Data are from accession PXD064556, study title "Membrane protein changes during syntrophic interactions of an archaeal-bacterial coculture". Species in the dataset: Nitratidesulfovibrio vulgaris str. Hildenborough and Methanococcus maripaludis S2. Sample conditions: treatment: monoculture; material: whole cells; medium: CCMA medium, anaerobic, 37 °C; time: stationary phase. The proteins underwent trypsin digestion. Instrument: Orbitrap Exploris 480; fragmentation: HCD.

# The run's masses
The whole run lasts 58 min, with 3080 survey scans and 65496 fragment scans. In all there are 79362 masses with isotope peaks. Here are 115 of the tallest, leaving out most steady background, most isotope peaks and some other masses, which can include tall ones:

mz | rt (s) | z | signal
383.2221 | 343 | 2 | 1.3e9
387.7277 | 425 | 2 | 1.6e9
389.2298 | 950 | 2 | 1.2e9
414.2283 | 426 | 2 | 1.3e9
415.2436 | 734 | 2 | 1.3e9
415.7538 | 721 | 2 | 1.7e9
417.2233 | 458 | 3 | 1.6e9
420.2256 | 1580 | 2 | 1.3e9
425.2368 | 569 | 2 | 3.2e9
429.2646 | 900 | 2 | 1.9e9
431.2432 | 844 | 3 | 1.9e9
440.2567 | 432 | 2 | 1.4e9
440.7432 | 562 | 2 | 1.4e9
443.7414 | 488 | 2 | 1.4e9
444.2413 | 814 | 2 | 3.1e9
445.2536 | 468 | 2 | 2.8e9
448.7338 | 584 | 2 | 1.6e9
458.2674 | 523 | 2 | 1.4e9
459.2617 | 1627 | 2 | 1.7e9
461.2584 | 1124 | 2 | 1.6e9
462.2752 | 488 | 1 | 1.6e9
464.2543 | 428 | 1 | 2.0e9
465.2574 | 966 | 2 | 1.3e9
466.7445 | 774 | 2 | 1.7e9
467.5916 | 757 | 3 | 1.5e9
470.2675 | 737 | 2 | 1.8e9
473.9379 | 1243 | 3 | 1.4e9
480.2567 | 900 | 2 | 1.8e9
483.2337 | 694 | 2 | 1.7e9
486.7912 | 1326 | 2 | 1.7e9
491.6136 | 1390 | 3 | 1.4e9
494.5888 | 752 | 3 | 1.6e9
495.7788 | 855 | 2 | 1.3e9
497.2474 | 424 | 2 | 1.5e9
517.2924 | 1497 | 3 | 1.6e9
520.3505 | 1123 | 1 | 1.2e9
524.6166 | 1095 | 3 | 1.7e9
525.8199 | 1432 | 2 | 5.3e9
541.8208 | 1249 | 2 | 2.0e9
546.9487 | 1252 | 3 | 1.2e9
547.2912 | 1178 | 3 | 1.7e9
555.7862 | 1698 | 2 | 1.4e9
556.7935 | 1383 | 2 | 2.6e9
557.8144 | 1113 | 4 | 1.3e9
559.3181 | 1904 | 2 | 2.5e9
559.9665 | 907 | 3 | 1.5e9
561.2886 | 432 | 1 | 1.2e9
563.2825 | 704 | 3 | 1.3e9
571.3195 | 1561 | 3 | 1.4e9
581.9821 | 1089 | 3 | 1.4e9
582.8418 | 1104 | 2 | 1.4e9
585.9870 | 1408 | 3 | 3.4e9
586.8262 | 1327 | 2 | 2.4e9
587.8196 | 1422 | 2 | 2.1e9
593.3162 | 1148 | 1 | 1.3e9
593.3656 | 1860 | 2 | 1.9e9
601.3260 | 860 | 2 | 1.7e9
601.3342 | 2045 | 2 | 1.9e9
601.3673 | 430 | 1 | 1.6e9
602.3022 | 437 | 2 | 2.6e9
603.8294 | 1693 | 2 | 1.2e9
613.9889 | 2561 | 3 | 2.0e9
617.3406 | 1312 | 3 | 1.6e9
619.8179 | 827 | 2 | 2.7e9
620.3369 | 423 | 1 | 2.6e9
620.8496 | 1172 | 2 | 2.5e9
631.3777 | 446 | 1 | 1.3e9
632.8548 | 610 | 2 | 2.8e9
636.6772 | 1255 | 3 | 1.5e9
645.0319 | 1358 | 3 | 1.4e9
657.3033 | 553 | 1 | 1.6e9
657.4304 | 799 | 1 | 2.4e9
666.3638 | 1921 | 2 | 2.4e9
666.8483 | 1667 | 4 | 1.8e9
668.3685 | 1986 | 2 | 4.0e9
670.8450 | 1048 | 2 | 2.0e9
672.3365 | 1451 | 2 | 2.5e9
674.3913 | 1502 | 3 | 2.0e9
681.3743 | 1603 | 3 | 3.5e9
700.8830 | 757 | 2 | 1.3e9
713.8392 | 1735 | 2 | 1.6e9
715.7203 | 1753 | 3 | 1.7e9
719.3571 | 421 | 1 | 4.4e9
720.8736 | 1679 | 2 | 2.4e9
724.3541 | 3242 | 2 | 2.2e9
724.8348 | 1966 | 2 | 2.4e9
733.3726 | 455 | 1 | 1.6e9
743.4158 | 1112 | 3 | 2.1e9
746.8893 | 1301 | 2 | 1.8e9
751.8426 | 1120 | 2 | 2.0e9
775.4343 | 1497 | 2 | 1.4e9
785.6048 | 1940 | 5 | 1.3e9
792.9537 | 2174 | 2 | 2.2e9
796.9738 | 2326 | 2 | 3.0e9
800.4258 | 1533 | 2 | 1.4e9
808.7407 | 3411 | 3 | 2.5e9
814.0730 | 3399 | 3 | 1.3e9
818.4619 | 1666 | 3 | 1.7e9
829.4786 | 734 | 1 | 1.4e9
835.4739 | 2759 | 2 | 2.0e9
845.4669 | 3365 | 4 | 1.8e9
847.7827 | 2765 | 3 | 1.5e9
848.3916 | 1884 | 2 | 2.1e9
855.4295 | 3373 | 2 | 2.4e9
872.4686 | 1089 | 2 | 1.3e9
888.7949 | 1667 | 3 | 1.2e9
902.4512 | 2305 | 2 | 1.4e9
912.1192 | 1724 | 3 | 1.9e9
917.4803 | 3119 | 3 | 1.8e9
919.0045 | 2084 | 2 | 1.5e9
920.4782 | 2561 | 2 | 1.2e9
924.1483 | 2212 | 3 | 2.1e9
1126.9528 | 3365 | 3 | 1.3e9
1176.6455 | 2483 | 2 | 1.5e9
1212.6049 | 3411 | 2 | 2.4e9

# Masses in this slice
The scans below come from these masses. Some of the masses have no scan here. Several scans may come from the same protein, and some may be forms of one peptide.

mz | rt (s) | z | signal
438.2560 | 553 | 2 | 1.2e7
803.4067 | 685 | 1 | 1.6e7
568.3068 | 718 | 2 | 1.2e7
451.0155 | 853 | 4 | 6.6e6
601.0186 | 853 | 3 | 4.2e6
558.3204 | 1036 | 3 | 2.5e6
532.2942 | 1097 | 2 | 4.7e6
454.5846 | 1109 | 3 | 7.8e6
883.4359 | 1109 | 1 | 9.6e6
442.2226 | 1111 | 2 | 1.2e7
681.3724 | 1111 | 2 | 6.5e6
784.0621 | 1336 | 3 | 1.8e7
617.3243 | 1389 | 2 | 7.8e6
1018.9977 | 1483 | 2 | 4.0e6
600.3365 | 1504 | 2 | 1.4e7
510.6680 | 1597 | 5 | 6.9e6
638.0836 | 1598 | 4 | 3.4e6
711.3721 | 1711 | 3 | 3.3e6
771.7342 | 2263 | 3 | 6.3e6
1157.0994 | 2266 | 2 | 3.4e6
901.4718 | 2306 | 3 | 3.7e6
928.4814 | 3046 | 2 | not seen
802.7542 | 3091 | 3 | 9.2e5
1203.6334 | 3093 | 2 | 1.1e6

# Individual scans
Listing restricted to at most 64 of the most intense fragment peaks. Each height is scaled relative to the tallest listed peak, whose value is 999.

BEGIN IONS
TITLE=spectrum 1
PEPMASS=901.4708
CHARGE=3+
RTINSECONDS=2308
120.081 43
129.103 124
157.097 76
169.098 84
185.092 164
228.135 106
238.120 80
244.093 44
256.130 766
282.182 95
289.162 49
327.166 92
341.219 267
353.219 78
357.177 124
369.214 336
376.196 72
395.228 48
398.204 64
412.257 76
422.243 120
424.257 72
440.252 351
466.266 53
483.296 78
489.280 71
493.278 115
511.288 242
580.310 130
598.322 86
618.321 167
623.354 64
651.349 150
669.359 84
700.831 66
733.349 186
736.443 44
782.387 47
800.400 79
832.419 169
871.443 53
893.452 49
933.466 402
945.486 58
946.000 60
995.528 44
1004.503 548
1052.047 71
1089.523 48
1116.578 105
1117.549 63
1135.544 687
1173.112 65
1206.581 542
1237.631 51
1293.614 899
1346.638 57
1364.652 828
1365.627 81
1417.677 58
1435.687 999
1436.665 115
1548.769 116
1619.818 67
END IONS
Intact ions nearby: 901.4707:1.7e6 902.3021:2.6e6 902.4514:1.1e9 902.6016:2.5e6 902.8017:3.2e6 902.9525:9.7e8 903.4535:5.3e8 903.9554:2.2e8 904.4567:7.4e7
Candidate: LNELENVEVFHEDANVLLSKNFK isolated at M+1
ID confidence: fairly confident
Alternative assignments: none found
What each peak is:
Imm-F: 120.081
y1-18: 129.103
b2: 228.135
b3: 357.177
y5: 623.354
y6: 736.443
y16^2+: 945.486
y18^2+: 1052.047
y19^2+: 1116.578
y20^2+: 1173.112
y21^2+: 1237.631
b12-18: 1435.687
b12-17: 1436.665

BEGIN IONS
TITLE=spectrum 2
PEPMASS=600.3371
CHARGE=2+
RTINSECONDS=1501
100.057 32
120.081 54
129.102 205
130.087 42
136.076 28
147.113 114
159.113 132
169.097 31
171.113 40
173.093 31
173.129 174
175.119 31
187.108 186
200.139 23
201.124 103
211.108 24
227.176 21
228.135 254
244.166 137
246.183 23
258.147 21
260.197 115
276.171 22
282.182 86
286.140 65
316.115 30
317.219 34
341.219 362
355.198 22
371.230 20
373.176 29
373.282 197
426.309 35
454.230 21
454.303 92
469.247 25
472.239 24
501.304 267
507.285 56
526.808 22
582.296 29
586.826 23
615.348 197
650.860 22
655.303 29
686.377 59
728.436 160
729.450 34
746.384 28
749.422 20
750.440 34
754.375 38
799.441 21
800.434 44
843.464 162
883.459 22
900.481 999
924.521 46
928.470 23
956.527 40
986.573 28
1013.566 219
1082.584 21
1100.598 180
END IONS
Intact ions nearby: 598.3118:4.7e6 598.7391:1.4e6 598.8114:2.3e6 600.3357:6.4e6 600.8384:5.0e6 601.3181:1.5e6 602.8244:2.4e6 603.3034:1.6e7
Candidate: VSIGDINPSAVK
ID confidence: confident
Alternative assignments: none found
What each peak is:
y1-18: 129.102
y1-17: 130.087
y1: 147.113
a2: 159.113
b2-18: 169.097
IG internal: 171.113
SI-28 internal: 173.129
b2: 187.108
IN-28 internal: 200.139
SI internal: 201.124
IN internal: 228.135
y2: 246.183
SIG internal: 258.147
b3-18: 282.182
IGD internal: 286.140
y3: 317.219
PSAV internal: 355.198
SIGD internal: 373.176
b5-18: 454.230
b5: 472.239
y5: 501.304
y10^2+: 507.285
y6: 615.348
y7: 728.436
y8: 843.464
b9: 883.459
y9: 900.481
y10: 1013.566
y11-18: 1082.584
y11: 1100.598

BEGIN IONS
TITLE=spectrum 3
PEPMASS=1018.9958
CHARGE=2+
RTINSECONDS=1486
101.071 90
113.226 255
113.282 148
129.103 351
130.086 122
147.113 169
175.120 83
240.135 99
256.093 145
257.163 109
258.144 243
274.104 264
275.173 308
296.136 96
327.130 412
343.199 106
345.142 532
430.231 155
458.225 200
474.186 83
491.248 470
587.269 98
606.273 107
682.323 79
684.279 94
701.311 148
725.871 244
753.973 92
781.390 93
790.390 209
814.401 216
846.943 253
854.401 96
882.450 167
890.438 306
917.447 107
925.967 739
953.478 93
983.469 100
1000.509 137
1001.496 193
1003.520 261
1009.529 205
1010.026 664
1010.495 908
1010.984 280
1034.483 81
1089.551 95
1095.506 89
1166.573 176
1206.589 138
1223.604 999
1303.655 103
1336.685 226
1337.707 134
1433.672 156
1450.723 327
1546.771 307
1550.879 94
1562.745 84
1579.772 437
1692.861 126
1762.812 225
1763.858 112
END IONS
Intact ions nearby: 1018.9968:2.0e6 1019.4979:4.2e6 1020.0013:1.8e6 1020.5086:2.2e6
Candidate: ADSAIENLGYIRQDSEQK
ID confidence: tentative
Alternative assignments: ADSAIENIGYIRQDSEQK, tentative
The sequence fits with Ile and with Leu.
What each peak is (top candidate):
Imm-Q: 101.071
y1-18: 129.103
y1-17: 130.086
y1: 147.113
b3-18: 256.093
y2-18: 257.163
y2-17: 258.144
b3: 274.104
y2: 275.173
b4-18: 327.130
b4: 345.142
a5: 430.231
b5: 458.225
y4: 491.248
b6: 587.269
y5: 606.273
b7-17: 684.279
b7: 701.311
y12^2+: 725.871
y13-18^2+: 781.390
y13^2+: 790.390
b8: 814.401
y14^2+: 846.943
b9-17: 854.401
y15^2+: 882.450
y7: 890.438
y16-17^2+: 917.447
y16^2+: 925.967
y17^2+: 983.469
y8: 1003.520
parent-17^2+: 1010.495
b10: 1034.483
y9: 1166.573
y10-17: 1206.589
y10: 1223.604
b12: 1303.655
y11: 1336.685
y12: 1450.723
b14: 1546.771
y13-17: 1562.745
y13: 1579.772
y14: 1692.861
b16: 1762.812

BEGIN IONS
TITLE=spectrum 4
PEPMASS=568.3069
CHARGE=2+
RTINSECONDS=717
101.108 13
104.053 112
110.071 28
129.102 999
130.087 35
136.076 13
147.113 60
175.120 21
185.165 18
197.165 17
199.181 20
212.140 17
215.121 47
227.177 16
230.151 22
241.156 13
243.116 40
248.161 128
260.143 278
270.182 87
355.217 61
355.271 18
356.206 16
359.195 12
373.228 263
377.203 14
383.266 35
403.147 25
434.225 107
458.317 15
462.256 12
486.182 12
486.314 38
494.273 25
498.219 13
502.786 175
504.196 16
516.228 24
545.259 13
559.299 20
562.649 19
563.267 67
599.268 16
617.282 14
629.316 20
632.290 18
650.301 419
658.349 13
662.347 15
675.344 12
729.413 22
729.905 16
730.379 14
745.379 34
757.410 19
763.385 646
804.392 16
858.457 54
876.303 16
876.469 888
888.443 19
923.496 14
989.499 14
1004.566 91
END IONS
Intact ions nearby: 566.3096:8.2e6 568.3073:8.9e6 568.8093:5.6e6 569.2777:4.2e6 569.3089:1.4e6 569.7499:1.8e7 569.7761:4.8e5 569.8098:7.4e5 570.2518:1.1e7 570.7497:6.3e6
Candidate: MKIISEGETK
ID confidence: confident
Alternative assignments: none found
What each peak is:
Imm-K: 101.108
Imm-M: 104.053
y1-18: 129.102
y1-17: 130.087
y1: 147.113
II-28 internal: 199.181
II internal: 227.177
y2-18: 230.151
b2-17: 243.116
y2: 248.161
b2: 260.143
b3-18: 355.217
KII internal: 355.271
y3-18: 359.195
b3: 373.228
y3: 377.203
SEGE internal: 403.147
y4: 434.225
a4: 458.317
b4: 486.314
y9-17^2+: 494.273
y9^2+: 502.786
y5-18: 545.259
parent-18^2+: 559.299
y5: 563.267
y6-18: 632.290
y6: 650.301
y7-18: 745.379
y7: 763.385
y8-18: 858.457
y8: 876.469
b8: 888.443
b9: 989.499
y9: 1004.566

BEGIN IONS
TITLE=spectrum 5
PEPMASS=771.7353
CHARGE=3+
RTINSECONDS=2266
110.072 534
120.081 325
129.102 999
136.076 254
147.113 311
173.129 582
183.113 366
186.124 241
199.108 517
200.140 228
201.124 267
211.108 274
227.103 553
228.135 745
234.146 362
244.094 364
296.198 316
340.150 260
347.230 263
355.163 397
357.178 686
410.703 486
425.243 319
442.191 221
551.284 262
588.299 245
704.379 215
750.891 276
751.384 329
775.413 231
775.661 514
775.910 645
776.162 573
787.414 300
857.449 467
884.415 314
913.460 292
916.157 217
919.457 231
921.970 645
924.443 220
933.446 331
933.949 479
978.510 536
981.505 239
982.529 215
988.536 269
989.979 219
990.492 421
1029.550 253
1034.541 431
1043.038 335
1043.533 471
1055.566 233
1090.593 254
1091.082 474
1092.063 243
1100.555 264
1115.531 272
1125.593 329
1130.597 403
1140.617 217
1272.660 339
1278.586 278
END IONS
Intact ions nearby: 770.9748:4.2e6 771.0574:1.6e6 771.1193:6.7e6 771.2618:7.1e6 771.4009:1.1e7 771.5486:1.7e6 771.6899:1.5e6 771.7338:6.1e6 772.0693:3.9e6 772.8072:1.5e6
Candidate: LNELENVEVFHEDANVLLSK isolated at M+1
ID confidence: confident
Alternative assignments: none found
What each peak is:
Imm-H: 110.072
Imm-F: 120.081
y1-18: 129.102
y1: 147.113
a2: 200.140
b2-17: 211.108
b2: 228.135
y2: 234.146
b3-17: 340.150
y3: 347.230
b3: 357.178
y13^2+: 750.891
y15^2+: 857.449
y16-17^2+: 913.460
y16^2+: 921.970
b8-17: 924.443
y17^2+: 978.510
y9: 988.536
y18^2+: 1043.038
y18^2+ isotope: 1043.533
y10: 1125.593
y11: 1272.660

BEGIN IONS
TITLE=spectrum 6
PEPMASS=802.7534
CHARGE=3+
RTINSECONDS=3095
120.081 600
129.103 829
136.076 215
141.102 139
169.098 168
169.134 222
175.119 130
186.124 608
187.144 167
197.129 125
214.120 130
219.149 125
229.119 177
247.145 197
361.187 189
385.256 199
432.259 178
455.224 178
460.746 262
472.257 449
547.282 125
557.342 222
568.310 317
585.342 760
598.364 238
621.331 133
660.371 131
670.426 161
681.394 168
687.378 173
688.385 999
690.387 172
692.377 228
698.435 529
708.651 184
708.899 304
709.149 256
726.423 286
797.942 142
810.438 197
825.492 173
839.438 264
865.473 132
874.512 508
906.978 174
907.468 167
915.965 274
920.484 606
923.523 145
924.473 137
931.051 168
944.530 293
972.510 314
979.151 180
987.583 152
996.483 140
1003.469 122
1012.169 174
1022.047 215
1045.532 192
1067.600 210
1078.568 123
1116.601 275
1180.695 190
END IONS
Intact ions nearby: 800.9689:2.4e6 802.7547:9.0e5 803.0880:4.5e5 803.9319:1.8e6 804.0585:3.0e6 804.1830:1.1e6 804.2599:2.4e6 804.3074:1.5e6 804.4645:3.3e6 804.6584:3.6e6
Candidate: VFNVVDLDPFGSPVPYLDSGIR
ID confidence: fairly confident
Alternative assignments: none found
What each peak is:
Imm-F: 120.081
Imm-Y: 136.076
y1: 175.119
a2: 219.149
b2: 247.145
b3: 361.187
y4: 432.259
y8^2+: 460.746
y5: 547.282
y6: 660.371
y17-17^2+: 915.965
y8: 920.484
y17^2+: 924.473
y10: 1116.601

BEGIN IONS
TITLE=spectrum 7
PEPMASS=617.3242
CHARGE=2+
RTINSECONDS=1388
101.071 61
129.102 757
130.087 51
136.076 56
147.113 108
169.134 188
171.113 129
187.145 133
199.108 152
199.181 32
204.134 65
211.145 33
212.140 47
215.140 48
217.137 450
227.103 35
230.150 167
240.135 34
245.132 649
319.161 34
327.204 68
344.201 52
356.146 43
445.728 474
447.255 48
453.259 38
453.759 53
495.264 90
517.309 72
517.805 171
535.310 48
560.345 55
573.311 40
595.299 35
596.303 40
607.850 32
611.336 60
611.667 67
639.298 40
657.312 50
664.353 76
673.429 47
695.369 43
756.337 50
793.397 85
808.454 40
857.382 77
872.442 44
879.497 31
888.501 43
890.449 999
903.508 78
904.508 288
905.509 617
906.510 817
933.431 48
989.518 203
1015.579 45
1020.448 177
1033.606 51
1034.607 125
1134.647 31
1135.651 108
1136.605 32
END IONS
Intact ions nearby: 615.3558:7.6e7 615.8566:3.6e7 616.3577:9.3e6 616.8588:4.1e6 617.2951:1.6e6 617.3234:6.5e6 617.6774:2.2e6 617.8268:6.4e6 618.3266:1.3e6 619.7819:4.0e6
Candidate: LMVPEESTLSK
ID confidence: confident
Alternative assignments: none found
What each peak is:
y1-18: 129.102
y1-17: 130.087
y1: 147.113
a2: 217.137
b2: 245.132
b3: 344.201
PEE internal: 356.146
y8^2+: 445.728
y9^2+: 495.264
y5: 535.310
PEESTL internal: 657.312
y6: 664.353
y7: 793.397
y8-18: 872.442
y8: 890.449
y9: 989.518
Probably mixed in: QSGTAYKVDVQLLKDGK, charge 3, m/z 617.34; its peaks: y2 204.134, y3 319.161, y4 447.255, y5 560.345, y6 673.429, y9 1015.579

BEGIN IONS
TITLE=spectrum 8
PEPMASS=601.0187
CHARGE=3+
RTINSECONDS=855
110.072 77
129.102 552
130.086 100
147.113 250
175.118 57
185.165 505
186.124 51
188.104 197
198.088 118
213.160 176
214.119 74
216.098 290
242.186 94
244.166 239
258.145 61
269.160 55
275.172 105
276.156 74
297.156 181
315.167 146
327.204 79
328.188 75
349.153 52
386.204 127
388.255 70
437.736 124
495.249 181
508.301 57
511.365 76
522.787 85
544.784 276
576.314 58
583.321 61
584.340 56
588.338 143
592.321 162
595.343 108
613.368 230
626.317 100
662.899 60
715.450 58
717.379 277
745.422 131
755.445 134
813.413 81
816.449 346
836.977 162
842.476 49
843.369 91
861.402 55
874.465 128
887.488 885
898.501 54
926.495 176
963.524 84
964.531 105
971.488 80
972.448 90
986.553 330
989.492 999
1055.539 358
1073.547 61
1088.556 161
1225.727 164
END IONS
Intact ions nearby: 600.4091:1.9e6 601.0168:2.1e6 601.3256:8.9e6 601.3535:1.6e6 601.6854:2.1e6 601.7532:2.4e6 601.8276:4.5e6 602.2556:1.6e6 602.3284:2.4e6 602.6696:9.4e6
Candidate: KYNAVPLKGDKELAVR
ID confidence: confident
Alternative assignments: none found
What each peak is:
y1: 175.118
b6-18^2+: 328.188
y9^2+: 508.301
b5: 576.314
parent-17^3+: 595.343
y11^2+: 613.368
y12^2+: 662.899
y6: 715.450
y14^2+: 755.445
y15^2+: 836.977
y8: 887.488
y11: 1225.727
Probably mixed in: LVDEARELEK, charge 2, m/z 601.33; its peaks: y1 147.113, b2 213.160, y2 276.156, y6 745.422, b7 813.413, y7 874.465, b8 926.495, y8 989.492, b9 1055.539, y9 1088.556

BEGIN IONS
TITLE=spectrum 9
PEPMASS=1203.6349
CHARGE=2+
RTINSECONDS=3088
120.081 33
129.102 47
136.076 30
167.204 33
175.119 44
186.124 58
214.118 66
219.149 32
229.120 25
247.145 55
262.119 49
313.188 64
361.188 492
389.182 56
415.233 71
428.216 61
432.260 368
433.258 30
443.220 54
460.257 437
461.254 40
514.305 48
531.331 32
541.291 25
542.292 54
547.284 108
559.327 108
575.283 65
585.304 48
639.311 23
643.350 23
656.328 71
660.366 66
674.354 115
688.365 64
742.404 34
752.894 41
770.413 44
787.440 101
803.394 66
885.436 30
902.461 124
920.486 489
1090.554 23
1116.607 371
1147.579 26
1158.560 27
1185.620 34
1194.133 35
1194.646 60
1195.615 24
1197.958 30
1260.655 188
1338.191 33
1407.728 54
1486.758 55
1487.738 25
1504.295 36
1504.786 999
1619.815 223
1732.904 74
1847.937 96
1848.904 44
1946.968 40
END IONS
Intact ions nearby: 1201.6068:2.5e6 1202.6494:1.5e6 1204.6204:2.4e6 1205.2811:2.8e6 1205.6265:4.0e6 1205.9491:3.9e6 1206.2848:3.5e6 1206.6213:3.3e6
The same neutral mass as scan 6, in a different charge state and at about the same time. Shared peaks include that scan's b2, b3, y1, y4, y5, y6, y8 and y10.
Candidate: VFNVVDLDPFGSPVPYLDSGIR
ID confidence: fairly confident
Alternative assignments: none found
What each peak is:
Imm-F: 120.081
Imm-Y: 136.076
y1: 175.119
NV-28 internal: 186.124
NV internal: 214.118
a2: 219.149
DL internal: 229.120
b2: 247.145
FN internal: 262.119
NVV internal: 313.188
b3: 361.188
PFGS internal: 389.182
y4-17: 415.233
NVVD internal: 428.216
y4: 432.260
b4: 460.257
a5: 531.331
b5-17: 542.292
y5: 547.284
b5: 559.327
PFGSPV internal: 585.304
y6-17: 643.350
b6-18: 656.328
y6: 660.366
b6: 674.354
y14^2+: 752.894
b7-17: 770.413
b7: 787.440
b8-17: 885.436
b8: 902.461
y8: 920.486
y10: 1116.607
y11-18: 1185.620
y12: 1260.655
y13: 1407.728
b14: 1486.758
y14-17: 1487.738
y14: 1504.786
y15: 1619.815
y16: 1732.904
y17: 1847.937
y18: 1946.968

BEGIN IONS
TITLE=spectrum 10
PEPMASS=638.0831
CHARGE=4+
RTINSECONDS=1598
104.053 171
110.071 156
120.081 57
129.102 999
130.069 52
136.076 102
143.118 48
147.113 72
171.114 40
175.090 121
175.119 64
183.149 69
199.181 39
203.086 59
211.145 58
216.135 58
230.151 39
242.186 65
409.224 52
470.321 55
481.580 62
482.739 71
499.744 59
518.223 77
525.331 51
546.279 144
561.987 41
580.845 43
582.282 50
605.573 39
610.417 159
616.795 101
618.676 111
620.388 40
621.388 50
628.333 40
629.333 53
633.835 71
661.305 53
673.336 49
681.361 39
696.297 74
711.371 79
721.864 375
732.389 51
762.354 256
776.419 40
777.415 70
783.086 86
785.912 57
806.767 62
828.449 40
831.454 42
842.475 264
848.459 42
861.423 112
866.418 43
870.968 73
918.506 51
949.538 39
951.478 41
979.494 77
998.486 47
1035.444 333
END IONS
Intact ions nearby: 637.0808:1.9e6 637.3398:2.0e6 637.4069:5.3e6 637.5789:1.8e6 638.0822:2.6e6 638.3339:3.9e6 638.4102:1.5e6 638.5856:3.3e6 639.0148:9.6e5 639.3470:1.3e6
Candidate: MASKYDIGLKPIFSHVTDHYAR
ID confidence: confident
Alternative assignments: none found
What each peak is:
Imm-M: 104.053
Imm-H: 110.071
Imm-F: 120.081
Imm-Y: 136.076
IG-28 internal: 143.118
IG internal: 171.114
a2: 175.090
y1: 175.119
PI-28 internal: 183.149
b2: 203.086
PI internal: 211.145
SK internal: 216.135
LK internal: 242.186
y3: 409.224
y12^3+: 481.580
y8^2+: 499.744
y4: 546.279
y10^2+: 616.795
y16^3+: 618.676
parent-17^4+: 633.835
y5: 661.305
y11^2+: 673.336
b6: 696.297
y18^3+: 711.371
y12^2+: 721.864
y6: 762.354
b14^2+: 776.419
y20^3+: 783.086
y13^2+: 785.912
y21^3+: 806.767
y7: 861.423
b8: 866.418
y15^2+: 870.968
y16-18^2+: 918.506
b9: 979.494
y8: 998.486

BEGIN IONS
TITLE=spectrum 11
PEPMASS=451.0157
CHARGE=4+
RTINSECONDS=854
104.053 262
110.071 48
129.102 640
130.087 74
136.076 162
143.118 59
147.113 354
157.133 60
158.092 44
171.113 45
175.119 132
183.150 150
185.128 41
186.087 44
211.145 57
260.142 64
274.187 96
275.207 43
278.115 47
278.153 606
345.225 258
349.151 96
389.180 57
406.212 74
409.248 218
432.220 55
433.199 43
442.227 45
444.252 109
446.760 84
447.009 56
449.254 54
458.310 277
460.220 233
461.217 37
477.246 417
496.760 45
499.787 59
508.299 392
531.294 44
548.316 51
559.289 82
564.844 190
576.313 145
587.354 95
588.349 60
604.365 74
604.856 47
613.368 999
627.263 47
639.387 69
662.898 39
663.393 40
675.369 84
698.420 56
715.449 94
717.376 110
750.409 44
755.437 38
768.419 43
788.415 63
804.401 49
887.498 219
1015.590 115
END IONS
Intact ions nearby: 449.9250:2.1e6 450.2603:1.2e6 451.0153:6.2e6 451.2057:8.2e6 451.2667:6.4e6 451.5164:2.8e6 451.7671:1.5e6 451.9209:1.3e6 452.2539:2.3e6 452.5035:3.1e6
Same neutral mass as scan 8, in a different charge state and at about the same time. Recurring here: that scan's b5, y1, y6, y8, y9^2+, y11^2+, y12^2+ and y14^2+.
Candidate: KYNAVPLKGDKELAVR
ID confidence: confident
Alternative assignments: none found
What each peak is:
Imm-Y: 136.076
AV-28 internal: 143.118
LA-28 internal: 157.133
y1-17: 158.092
AV internal: 171.113
y1: 175.119
PL-28 internal: 183.150
LA internal: 185.128
NA internal: 186.087
PL internal: 211.145
y2: 274.187
YN internal: 278.115
y3: 345.225
YNA internal: 349.151
b3-17: 389.180
b3: 406.212
y11^3+: 409.248
y8^2+: 444.252
parent-17^4+: 446.760
parent-17^4+ isotope: 447.009
a4: 449.254
y4: 458.310
b4-17: 460.220
b4: 477.246
y9-17^2+: 499.787
y9^2+: 508.299
a5: 548.316
b5-17: 559.289
y10^2+: 564.844
b5: 576.313
y5: 587.354
y11-18^2+: 604.365
y11-17^2+: 604.856
y11^2+: 613.368
PLKGDK internal: 639.387
y12^2+: 662.898
y12^2+ isotope: 663.393
y13^2+: 698.420
y6: 715.449
y14^2+: 755.437
y8: 887.498
y9: 1015.590

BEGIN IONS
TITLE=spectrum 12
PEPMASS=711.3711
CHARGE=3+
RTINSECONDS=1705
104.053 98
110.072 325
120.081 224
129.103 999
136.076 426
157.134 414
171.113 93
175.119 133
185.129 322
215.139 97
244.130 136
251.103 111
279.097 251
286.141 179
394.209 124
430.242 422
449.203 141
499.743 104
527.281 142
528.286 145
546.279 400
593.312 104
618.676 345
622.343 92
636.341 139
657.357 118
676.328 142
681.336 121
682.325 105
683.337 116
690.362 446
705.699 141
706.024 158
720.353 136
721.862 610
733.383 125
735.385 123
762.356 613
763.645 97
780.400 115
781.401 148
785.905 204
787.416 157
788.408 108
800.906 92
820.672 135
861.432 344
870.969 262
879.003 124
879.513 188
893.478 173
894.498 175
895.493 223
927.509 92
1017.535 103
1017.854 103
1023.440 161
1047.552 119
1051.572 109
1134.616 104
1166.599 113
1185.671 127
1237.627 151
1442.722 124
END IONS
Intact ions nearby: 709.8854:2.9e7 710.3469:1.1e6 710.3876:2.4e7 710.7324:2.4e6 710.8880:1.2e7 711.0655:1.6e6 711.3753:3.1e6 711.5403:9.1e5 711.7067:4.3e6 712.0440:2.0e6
Compared with scan 10, the neutral mass is about 417.21 Da lighter. The peaks in common include scan 10's y4, y6, y7, y8^2+, y12^2+, y13^2+, y15^2+ and y16^3+. Shifted by that mass: that scan's b8 to 449.203 (b4 here).
Candidate: YDIGLKPIFSHVTDHYAR
ID confidence: confident
Alternative assignments: none found
What each peak is:
Imm-H: 110.072
Imm-F: 120.081
Imm-Y: 136.076
y1: 175.119
a2: 251.103
b2: 279.097
DIG internal: 286.141
b4: 449.203
y8^2+: 499.743
y4: 546.279
y16^3+: 618.676
b11^2+: 636.341
parent-17^3+: 705.699
y12^2+: 721.862
y6: 762.356
y13^2+: 785.905
y7: 861.432
y15^2+: 870.969
y16^2+: 927.509
b10: 1134.616
y12: 1442.722

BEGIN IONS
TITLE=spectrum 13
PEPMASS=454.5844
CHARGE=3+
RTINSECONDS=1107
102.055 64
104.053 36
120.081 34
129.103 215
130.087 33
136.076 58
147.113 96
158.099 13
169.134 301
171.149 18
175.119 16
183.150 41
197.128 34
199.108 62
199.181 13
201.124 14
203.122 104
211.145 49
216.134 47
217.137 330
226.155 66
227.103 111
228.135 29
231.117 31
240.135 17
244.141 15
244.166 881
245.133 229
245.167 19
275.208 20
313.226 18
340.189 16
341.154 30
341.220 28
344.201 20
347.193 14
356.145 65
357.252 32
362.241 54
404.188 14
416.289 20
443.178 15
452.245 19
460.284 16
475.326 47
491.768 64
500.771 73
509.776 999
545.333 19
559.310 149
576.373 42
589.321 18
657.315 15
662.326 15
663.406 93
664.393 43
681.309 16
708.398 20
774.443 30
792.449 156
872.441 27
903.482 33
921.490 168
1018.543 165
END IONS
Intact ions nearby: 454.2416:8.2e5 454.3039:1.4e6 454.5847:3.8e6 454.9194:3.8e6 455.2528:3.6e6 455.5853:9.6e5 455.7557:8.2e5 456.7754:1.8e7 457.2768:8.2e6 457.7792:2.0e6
Against scan 7, the neutral mass is about 128.10 Da heavier. Recurring here: that scan's b2, b3 and y1. Shifted by that mass, divided by the ion's charge: that scan's y5 to 663.406 (y6 here), y6 to 792.449 (y7 here), y7 to 921.490 (y8 here), y8 to 1018.543 (y9 here), y8^2+ to 509.776 (y9^2+ here).
Candidate: LMVPEESTLSKK
ID confidence: confident
Alternative assignments: none found
What each peak is:
Imm-E: 102.055
Imm-M: 104.053
y1-18: 129.103
y1-17: 130.087
y1: 147.113
VP-28 internal: 169.134
VP internal: 197.128
PE-28 internal: 199.108
LS internal: 201.124
MV-28 internal: 203.122
SK internal: 216.134
a2: 217.137
PE internal: 227.103
MV internal: 231.117
b2: 245.133
y2: 275.208
y9^3+: 340.189
b3: 344.201
PEE internal: 356.145
y3: 362.241
PEES internal: 443.178
y8-18^2+: 452.245
y4: 475.326
y9-18^2+: 500.771
y9^2+: 509.776
y10^2+: 559.310
y5: 576.373
PEESTL internal: 657.315
y6: 663.406
y7-18: 774.443
y7: 792.449
y8-18: 903.482
y8: 921.490
y9: 1018.543

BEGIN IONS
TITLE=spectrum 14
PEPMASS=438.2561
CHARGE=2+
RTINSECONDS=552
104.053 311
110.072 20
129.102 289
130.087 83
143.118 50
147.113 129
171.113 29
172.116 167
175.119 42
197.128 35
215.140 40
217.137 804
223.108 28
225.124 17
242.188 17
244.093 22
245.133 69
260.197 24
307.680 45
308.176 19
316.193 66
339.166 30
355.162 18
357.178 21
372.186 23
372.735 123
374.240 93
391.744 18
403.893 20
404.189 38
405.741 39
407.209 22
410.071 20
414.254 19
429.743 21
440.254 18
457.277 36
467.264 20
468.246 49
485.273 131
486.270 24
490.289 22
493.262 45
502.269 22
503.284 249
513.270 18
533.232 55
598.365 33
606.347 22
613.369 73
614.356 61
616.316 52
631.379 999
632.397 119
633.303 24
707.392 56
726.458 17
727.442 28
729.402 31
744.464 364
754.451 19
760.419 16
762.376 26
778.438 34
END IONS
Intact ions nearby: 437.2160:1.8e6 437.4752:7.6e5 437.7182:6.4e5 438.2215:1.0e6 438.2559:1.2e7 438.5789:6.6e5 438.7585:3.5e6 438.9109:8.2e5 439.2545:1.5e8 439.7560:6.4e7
Candidate: MIKENLK
ID confidence: confident
Alternative assignments: none found
What each peak is:
Imm-M: 104.053
y1-18: 129.102
y1-17: 130.087
y1: 147.113
a2: 217.137
y2-18: 242.188
EN internal: 244.093
b2: 245.133
y2: 260.197
y5-17^2+: 307.680
y5^2+: 316.193
ENL-18 internal: 339.166
ENL internal: 357.178
KEN internal: 372.186
y6^2+: 372.735
y3: 374.240
parent-17^2+: 429.743
y4-18: 485.273
b4: 502.269
y4: 503.284
y5-18: 613.369
y5-17: 614.356
b5: 616.316
y5: 631.379
y6-18: 726.458
y6-17: 727.442
b6: 729.402
y6: 744.464
Probably mixed in: VATISSATK, charge 2, m/z 439.25; its peaks: b2 171.113, y5 493.262, y6 606.347, y7 707.392, y8 778.438

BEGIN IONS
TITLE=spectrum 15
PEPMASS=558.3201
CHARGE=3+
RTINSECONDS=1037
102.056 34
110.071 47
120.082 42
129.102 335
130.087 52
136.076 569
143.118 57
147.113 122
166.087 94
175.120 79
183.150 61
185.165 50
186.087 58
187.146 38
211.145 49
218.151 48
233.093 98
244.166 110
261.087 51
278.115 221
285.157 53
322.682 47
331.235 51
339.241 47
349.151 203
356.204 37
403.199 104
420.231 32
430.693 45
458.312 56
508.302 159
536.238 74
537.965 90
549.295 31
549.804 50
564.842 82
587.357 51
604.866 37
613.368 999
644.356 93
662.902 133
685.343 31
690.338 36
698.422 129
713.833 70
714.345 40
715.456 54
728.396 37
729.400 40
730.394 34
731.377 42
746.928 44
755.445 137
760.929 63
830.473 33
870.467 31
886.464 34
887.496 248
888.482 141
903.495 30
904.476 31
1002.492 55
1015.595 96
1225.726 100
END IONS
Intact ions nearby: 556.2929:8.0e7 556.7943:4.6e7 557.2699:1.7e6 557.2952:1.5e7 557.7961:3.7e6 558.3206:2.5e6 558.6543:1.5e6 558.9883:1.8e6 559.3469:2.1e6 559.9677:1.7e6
Compared with scan 11, this peptide measures about 128.10 Da lighter. Shared peaks include scan 11's y8, y9, y9^2+, y10^2+, y11^2+, y12^2+, y13^2+ and y14^2+. Shifted by that mass: that scan's b3 to 278.115 (b2 here), b4 to 349.151 (b3 here).
Candidate: YNAVPLKGDKELAVR
ID confidence: confident
Alternative assignments: none found
What each peak is:
Imm-E: 102.056
Imm-Y: 136.076
y1: 175.120
PL-28 internal: 183.150
NA internal: 186.087
PL internal: 211.145
b2-17: 261.087
b2: 278.115
NAV internal: 285.157
PLK internal: 339.241
b3: 349.151
y4: 458.312
y9^2+: 508.302
y10^2+: 564.842
y5: 587.357
y11^2+: 613.368
y12^2+: 662.902
y13^2+: 698.422
y6: 715.456
y14-17^2+: 746.928
y14^2+: 755.445
y7: 830.473
y8-17: 870.467
y8: 887.496
y9: 1015.595
y11: 1225.726

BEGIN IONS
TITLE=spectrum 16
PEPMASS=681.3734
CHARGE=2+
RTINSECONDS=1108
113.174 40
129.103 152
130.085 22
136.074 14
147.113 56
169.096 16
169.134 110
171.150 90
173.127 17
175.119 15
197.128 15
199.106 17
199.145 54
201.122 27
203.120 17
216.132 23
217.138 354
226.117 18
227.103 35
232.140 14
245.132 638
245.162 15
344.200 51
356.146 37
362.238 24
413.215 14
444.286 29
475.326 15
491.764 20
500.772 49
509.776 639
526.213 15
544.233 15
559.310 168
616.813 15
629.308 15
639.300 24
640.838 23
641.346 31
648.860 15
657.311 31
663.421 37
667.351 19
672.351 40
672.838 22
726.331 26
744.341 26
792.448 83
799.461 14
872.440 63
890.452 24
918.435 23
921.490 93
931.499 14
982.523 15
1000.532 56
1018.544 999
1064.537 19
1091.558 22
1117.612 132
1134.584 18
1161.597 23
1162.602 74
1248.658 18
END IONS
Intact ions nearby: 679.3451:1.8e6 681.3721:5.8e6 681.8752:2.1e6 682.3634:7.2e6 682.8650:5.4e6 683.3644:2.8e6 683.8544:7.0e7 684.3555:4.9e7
The same neutral mass as scan 13, in a different charge state and at about the same time. Recurring here: that scan's y1, y3, y4, y7, y8, y9, y9^2+ and y10^2+.
Candidate: LMVPEESTLSKK
ID confidence: confident
Alternative assignments: none found
What each peak is:
y1-18: 129.103
y1-17: 130.085
y1: 147.113
VP-28 internal: 169.134
LS-28 internal: 173.127
VP internal: 197.128
PE-28 internal: 199.106
LS internal: 201.122
a2: 217.138
PE internal: 227.103
b2: 245.132
b3: 344.200
PEE internal: 356.146
y3: 362.238
y4: 475.326
y9-18^2+: 500.772
y9^2+: 509.776
y10^2+: 559.310
PEESTL internal: 657.311
y7: 792.448
y8: 921.490
y9-18: 1000.532
y9: 1018.544
y10: 1117.612
y11: 1248.658

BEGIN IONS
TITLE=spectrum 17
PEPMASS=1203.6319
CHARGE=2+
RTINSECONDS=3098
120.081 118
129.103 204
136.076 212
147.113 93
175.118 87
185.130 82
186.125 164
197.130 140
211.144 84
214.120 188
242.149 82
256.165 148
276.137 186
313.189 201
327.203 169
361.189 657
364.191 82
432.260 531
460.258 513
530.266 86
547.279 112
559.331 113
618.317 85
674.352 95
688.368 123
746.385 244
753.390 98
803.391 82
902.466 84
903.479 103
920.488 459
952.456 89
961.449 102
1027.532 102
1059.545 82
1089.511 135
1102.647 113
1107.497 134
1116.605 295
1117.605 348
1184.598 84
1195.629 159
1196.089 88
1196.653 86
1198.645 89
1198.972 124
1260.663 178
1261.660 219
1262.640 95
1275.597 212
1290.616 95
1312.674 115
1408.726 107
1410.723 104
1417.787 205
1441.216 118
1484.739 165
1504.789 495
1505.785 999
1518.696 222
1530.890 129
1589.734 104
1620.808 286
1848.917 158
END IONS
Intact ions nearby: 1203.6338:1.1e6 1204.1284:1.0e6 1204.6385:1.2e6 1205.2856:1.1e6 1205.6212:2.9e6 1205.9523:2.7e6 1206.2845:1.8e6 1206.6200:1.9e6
The same precursor as scan 9 and at about the same time. Shared peaks include scan 9's b8, y1, y4, y5, y8, y10, y12 and y14.
Candidate: VFNVVDLDPFGSPVPYLDSGIR
ID confidence: confident
Alternative assignments: none found
What each peak is:
Imm-F: 120.081
Imm-Y: 136.076
y1: 175.118
NVV internal: 313.189
b3: 361.189
y4: 432.260
b4: 460.258
y5-17: 530.266
y5: 547.279
b5: 559.331
b6: 674.352
b8: 902.466
y8: 920.488
y10: 1116.605
y10 isotope: 1117.605
y12: 1260.663
y12 isotope: 1261.660
y14: 1504.789

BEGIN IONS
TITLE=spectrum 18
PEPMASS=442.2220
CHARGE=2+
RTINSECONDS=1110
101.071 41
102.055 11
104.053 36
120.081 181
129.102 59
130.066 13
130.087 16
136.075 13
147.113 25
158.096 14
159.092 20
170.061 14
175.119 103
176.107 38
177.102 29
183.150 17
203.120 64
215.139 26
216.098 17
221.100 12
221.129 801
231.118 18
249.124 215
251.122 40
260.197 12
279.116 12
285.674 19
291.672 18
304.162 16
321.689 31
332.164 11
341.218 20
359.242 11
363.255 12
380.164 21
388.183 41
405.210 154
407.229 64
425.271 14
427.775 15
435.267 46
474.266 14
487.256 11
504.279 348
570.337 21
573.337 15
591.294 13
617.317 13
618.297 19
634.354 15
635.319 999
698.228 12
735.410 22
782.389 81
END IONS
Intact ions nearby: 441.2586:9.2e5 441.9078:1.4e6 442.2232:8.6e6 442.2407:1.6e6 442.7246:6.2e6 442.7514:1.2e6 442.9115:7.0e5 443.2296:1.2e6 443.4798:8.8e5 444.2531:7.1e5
Candidate: TFMVTER
ID confidence: confident
Alternative assignments: none found
What each peak is:
Imm-E: 102.055
Imm-M: 104.053
Imm-F: 120.081
y1: 175.119
MV-28 internal: 203.120
a2: 221.129
MV internal: 231.118
b2: 249.124
FM-28 internal: 251.122
FM internal: 279.116
y2: 304.162
MVT internal: 332.164
b3: 380.164
y3-17: 388.183
y3: 405.210
y4-17: 487.256
y4: 504.279
y5-17: 618.297
y5: 635.319
y6: 782.389

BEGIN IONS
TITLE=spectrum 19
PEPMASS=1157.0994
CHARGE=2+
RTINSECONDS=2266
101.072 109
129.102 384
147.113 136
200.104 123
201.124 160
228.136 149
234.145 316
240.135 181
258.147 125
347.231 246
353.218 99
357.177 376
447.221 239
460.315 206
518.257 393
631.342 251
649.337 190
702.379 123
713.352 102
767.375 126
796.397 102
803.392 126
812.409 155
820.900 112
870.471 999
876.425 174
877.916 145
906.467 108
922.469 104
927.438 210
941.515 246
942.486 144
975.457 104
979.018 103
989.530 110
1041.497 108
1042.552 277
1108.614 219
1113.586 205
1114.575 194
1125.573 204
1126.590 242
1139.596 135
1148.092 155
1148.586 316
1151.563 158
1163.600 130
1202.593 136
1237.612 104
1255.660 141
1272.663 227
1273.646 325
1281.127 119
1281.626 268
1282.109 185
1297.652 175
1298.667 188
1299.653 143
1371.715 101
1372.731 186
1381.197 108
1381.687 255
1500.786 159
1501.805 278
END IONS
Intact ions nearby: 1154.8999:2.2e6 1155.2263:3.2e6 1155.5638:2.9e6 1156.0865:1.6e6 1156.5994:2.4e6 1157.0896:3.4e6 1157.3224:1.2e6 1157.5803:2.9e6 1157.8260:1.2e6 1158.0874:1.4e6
Candidate: LNELENVEVFHEDAN[+0.9840]VLLSK
ID confidence: leaning
Alternative assignments: LNELENVEVFHEDANVLLSK isolated at M+1, doubtful
A deamidated peptide is hard to tell from a heavier isotope of the unmodified one.
What each peak is (top candidate):
y1-18: 129.102
y1: 147.113
b2: 228.136
y2: 234.145
y3: 347.231
b3: 357.177
y4: 460.315
b6: 713.352
b7: 812.409
b15^2+: 877.916
y16^2+: 922.469
b16^2+: 927.438
b17-17^2+: 975.457
y17^2+: 979.018
y9: 989.530
y10: 1126.590
parent-18^2+: 1148.092
parent-17^2+: 1148.586
y11-18: 1255.660
y11: 1273.646
y12: 1372.731

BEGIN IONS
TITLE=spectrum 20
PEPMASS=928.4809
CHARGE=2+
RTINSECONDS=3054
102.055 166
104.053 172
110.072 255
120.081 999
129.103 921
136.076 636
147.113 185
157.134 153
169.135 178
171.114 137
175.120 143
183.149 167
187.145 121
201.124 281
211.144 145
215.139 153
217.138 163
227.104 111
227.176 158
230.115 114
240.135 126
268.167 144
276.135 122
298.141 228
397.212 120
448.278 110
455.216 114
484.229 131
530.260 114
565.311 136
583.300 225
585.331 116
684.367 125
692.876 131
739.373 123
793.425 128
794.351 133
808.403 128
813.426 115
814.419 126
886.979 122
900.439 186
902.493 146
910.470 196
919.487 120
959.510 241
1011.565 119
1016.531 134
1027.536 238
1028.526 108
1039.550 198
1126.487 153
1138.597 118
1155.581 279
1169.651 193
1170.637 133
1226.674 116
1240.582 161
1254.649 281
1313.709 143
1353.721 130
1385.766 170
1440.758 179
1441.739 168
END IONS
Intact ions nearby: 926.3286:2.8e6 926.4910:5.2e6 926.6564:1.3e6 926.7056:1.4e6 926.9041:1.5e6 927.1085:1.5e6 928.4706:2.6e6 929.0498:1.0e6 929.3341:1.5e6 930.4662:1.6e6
Candidate: DISVSVVQSFLDDFKR isolated at M+1
ID confidence: fairly confident
Alternative assignments: none found
What each peak is:
Imm-F: 120.081
y1: 175.120
a2: 201.124
b3-18: 298.141
b4-18: 397.212
y4: 565.311
y6: 793.425
y8: 1027.536
y9: 1155.581
y10: 1254.649
y11: 1353.721
y12: 1440.758

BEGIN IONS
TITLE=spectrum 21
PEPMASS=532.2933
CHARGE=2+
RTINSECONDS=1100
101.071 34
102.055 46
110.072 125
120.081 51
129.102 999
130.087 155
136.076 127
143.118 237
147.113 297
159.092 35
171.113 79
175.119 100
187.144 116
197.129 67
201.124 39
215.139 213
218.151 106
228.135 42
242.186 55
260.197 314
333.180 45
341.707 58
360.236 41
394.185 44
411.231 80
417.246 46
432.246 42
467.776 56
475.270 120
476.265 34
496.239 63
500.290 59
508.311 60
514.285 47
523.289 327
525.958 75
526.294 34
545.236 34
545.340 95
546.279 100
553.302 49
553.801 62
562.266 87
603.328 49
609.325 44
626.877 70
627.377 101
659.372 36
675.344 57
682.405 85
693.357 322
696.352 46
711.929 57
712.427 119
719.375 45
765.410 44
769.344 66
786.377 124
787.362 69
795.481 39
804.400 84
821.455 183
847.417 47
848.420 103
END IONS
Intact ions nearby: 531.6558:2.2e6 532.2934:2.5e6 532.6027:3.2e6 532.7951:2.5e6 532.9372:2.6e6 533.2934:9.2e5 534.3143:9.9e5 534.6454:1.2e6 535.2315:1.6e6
Candidate: ELKFNGDLK
ID confidence: confident
Alternative assignments: none found
What each peak is:
a1: 102.055
Imm-F: 120.081
y1-18: 129.102
y1-17: 130.087
y1: 147.113
a2: 215.139
y2-18: 242.186
y2: 260.197
b7-17^2+: 394.185
y7^2+: 411.231
y4: 432.246
y8^2+: 467.776
b4-18: 500.290
parent-18^2+: 523.289
y6-18: 675.344
y6: 693.357
b7-18: 786.377
b7-17: 787.362
y7: 821.455
Probably mixed in: AVGIKESLIHKIER, charge 3, m/z 531.66; its peaks: b2 171.113, y1 175.119, b3 228.135, y3 417.246, y4 545.340, y5 682.405, y6 795.481

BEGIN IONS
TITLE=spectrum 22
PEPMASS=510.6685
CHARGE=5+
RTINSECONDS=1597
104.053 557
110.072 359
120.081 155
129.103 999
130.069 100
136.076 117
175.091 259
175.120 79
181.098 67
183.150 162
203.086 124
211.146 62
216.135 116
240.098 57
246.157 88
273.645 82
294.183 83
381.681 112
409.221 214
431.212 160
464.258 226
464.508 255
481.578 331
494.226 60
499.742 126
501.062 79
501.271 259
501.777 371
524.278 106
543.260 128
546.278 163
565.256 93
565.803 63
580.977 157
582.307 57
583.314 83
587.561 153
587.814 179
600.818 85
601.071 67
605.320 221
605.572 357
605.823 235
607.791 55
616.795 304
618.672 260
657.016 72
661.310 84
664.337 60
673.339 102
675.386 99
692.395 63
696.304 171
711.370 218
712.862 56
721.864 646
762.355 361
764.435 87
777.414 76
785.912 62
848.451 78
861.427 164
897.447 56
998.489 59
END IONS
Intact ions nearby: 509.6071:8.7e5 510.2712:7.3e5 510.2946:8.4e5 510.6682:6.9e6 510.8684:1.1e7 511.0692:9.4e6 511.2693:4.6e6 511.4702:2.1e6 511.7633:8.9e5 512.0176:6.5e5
Same neutral mass as scan 10, at another charge and at about the same time. Recurring here: scan 10's y8^2+, y10^2+, y11^2+, y12^2+, y12^3+, y13^2+, y16^3+ and y18^3+.
Candidate: MASKYDIGLKPIFSHVTDHYAR
ID confidence: confident
Alternative assignments: none found
What each peak is:
Imm-M: 104.053
Imm-H: 110.072
Imm-F: 120.081
Imm-Y: 136.076
a2: 175.091
y1: 175.120
PI-28 internal: 183.150
b2: 203.086
PI internal: 211.146
SK internal: 216.135
y2: 246.157
y4^2+: 273.645
y6^2+: 381.681
y3: 409.221
y7^2+: 431.212
y12^3+: 481.578
SKYD internal: 494.226
y8^2+: 499.742
y13^3+: 524.278
y9^2+: 543.260
y4: 546.278
y15^3+: 580.977
PIFSH internal: 582.307
y10-18^2+: 607.791
y10^2+: 616.795
y16^3+: 618.672
y17^3+: 657.016
y5: 661.310
y11-18^2+: 664.337
y11^2+: 673.339
b6: 696.304
y18^3+: 711.370
y12-18^2+: 712.862
y12^2+: 721.864
y6: 762.355
y13^2+: 785.912
y7: 861.427
y8: 998.489

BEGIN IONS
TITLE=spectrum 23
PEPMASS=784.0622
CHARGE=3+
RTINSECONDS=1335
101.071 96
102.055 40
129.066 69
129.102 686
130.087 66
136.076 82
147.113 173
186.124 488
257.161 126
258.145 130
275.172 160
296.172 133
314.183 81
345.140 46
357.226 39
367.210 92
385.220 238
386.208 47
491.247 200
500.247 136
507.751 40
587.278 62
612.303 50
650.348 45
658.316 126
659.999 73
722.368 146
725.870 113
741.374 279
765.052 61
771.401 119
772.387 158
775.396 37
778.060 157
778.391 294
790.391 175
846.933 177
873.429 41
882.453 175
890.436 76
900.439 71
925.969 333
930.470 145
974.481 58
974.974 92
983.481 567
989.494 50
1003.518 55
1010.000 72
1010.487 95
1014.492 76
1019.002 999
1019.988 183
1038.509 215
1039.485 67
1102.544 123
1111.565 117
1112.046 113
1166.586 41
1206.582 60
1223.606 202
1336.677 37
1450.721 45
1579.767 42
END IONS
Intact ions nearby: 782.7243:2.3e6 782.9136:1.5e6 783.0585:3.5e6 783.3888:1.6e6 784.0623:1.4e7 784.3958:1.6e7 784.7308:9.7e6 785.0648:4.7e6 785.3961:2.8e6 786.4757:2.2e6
Candidate: GAGKADSAIENLGYIRQDSEQK
ID confidence: tentative
Alternative assignments: GAGKADSAIENIGYIRQDSEQK, tentative
The sequence fits with Ile and with Leu.
What each peak is (top candidate):
a2: 101.071
Imm-E: 102.055
b2: 129.066
y1-18: 129.102
y1-17: 130.087
Imm-Y: 136.076
y1: 147.113
GK internal: 186.124
y2-18: 257.161
y2-17: 258.145
y2: 275.172
b4-18: 296.172
b4: 314.183
SEQ internal: 345.140
a5: 357.226
b5-18: 367.210
b5: 385.220
b9^2+: 386.208
y4: 491.247
b6: 500.247
b11^2+: 507.751
b7: 587.278
y10^2+: 612.303
b8: 658.316
b15-17^2+: 722.368
y12^2+: 725.870
y20^3+: 741.374
y21^3+: 765.052
b9: 771.401
parent-18^3+: 778.060
parent-17^3+: 778.391
y13^2+: 790.391
y14^2+: 846.933
y15^2+: 882.453
y7: 890.436
b10: 900.439
y16^2+: 925.969
b18^2+: 930.470
y17-18^2+: 974.481
y17-17^2+: 974.974
y17^2+: 983.481
y8: 1003.518
y18-18^2+: 1010.000
y18-17^2+: 1010.487
b11: 1014.492
y18^2+: 1019.002
b20^2+: 1038.509
b21^2+: 1102.544
y20^2+: 1111.565
y9: 1166.586
y10-17: 1206.582
y10: 1223.606
y11: 1336.677
y12: 1450.721
y13: 1579.767

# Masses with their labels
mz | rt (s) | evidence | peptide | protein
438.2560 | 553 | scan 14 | MIKENLK | trm1
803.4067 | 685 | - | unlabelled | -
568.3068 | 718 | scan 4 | MKIISEGETK | trm1
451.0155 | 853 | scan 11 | KYNAVPLKGDKELAVR | trm1
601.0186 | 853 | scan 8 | KYNAVPLKGDKELAVR | trm1
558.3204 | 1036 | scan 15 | YNAVPLKGDKELAVR | trm1
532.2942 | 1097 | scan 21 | ELKFNGDLK | trm1
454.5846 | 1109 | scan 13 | LMVPEESTLSKK | trm1
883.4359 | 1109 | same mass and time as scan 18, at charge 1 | TFMVTER | trm1
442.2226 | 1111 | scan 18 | TFMVTER | trm1
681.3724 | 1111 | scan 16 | LMVPEESTLSKK | trm1
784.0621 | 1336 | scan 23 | GAGKADSAIENLGYIRQDSEQK (I or L uncertain) | trm1
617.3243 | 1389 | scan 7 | LMVPEESTLSK | trm1
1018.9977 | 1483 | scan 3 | ADSAIENLGYIRQDSEQK (I or L uncertain) | trm1
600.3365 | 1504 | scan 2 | VSIGDINPSAVK | trm1
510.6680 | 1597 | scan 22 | MASKYDIGLKPIFSHVTDHYAR | trm1
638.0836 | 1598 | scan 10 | MASKYDIGLKPIFSHVTDHYAR | trm1
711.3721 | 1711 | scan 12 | YDIGLKPIFSHVTDHYAR | trm1
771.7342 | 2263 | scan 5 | LNELENVEVFHEDANVLLSK isolated at M+1 | trm1
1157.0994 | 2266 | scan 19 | LNELENVEVFHEDAN[+0.9840]VLLSK (uncertain) | trm1
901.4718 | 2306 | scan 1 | LNELENVEVFHEDANVLLSKNFK isolated at M+1 | trm1
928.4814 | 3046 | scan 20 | DISVSVVQSFLDDFKR isolated at M+1 | trm1
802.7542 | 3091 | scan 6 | VFNVVDLDPFGSPVPYLDSGIR | trm1
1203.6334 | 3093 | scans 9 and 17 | VFNVVDLDPFGSPVPYLDSGIR | trm1

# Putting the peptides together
- Scans 1, 2, 3, 4, 5, 6, 7, 8, 9, 10, 11, 12, 13, 14, 15, 16, 17, 18, 19, 20, 21, 22 and 23: 17 peptides of tRNA (guanine(26)-N(2))-dimethyltransferase (trm1, P0CW65). These scans cover residues 1-22, 36-51, 73-145, 175-190 and 199-249 of its 373 residues.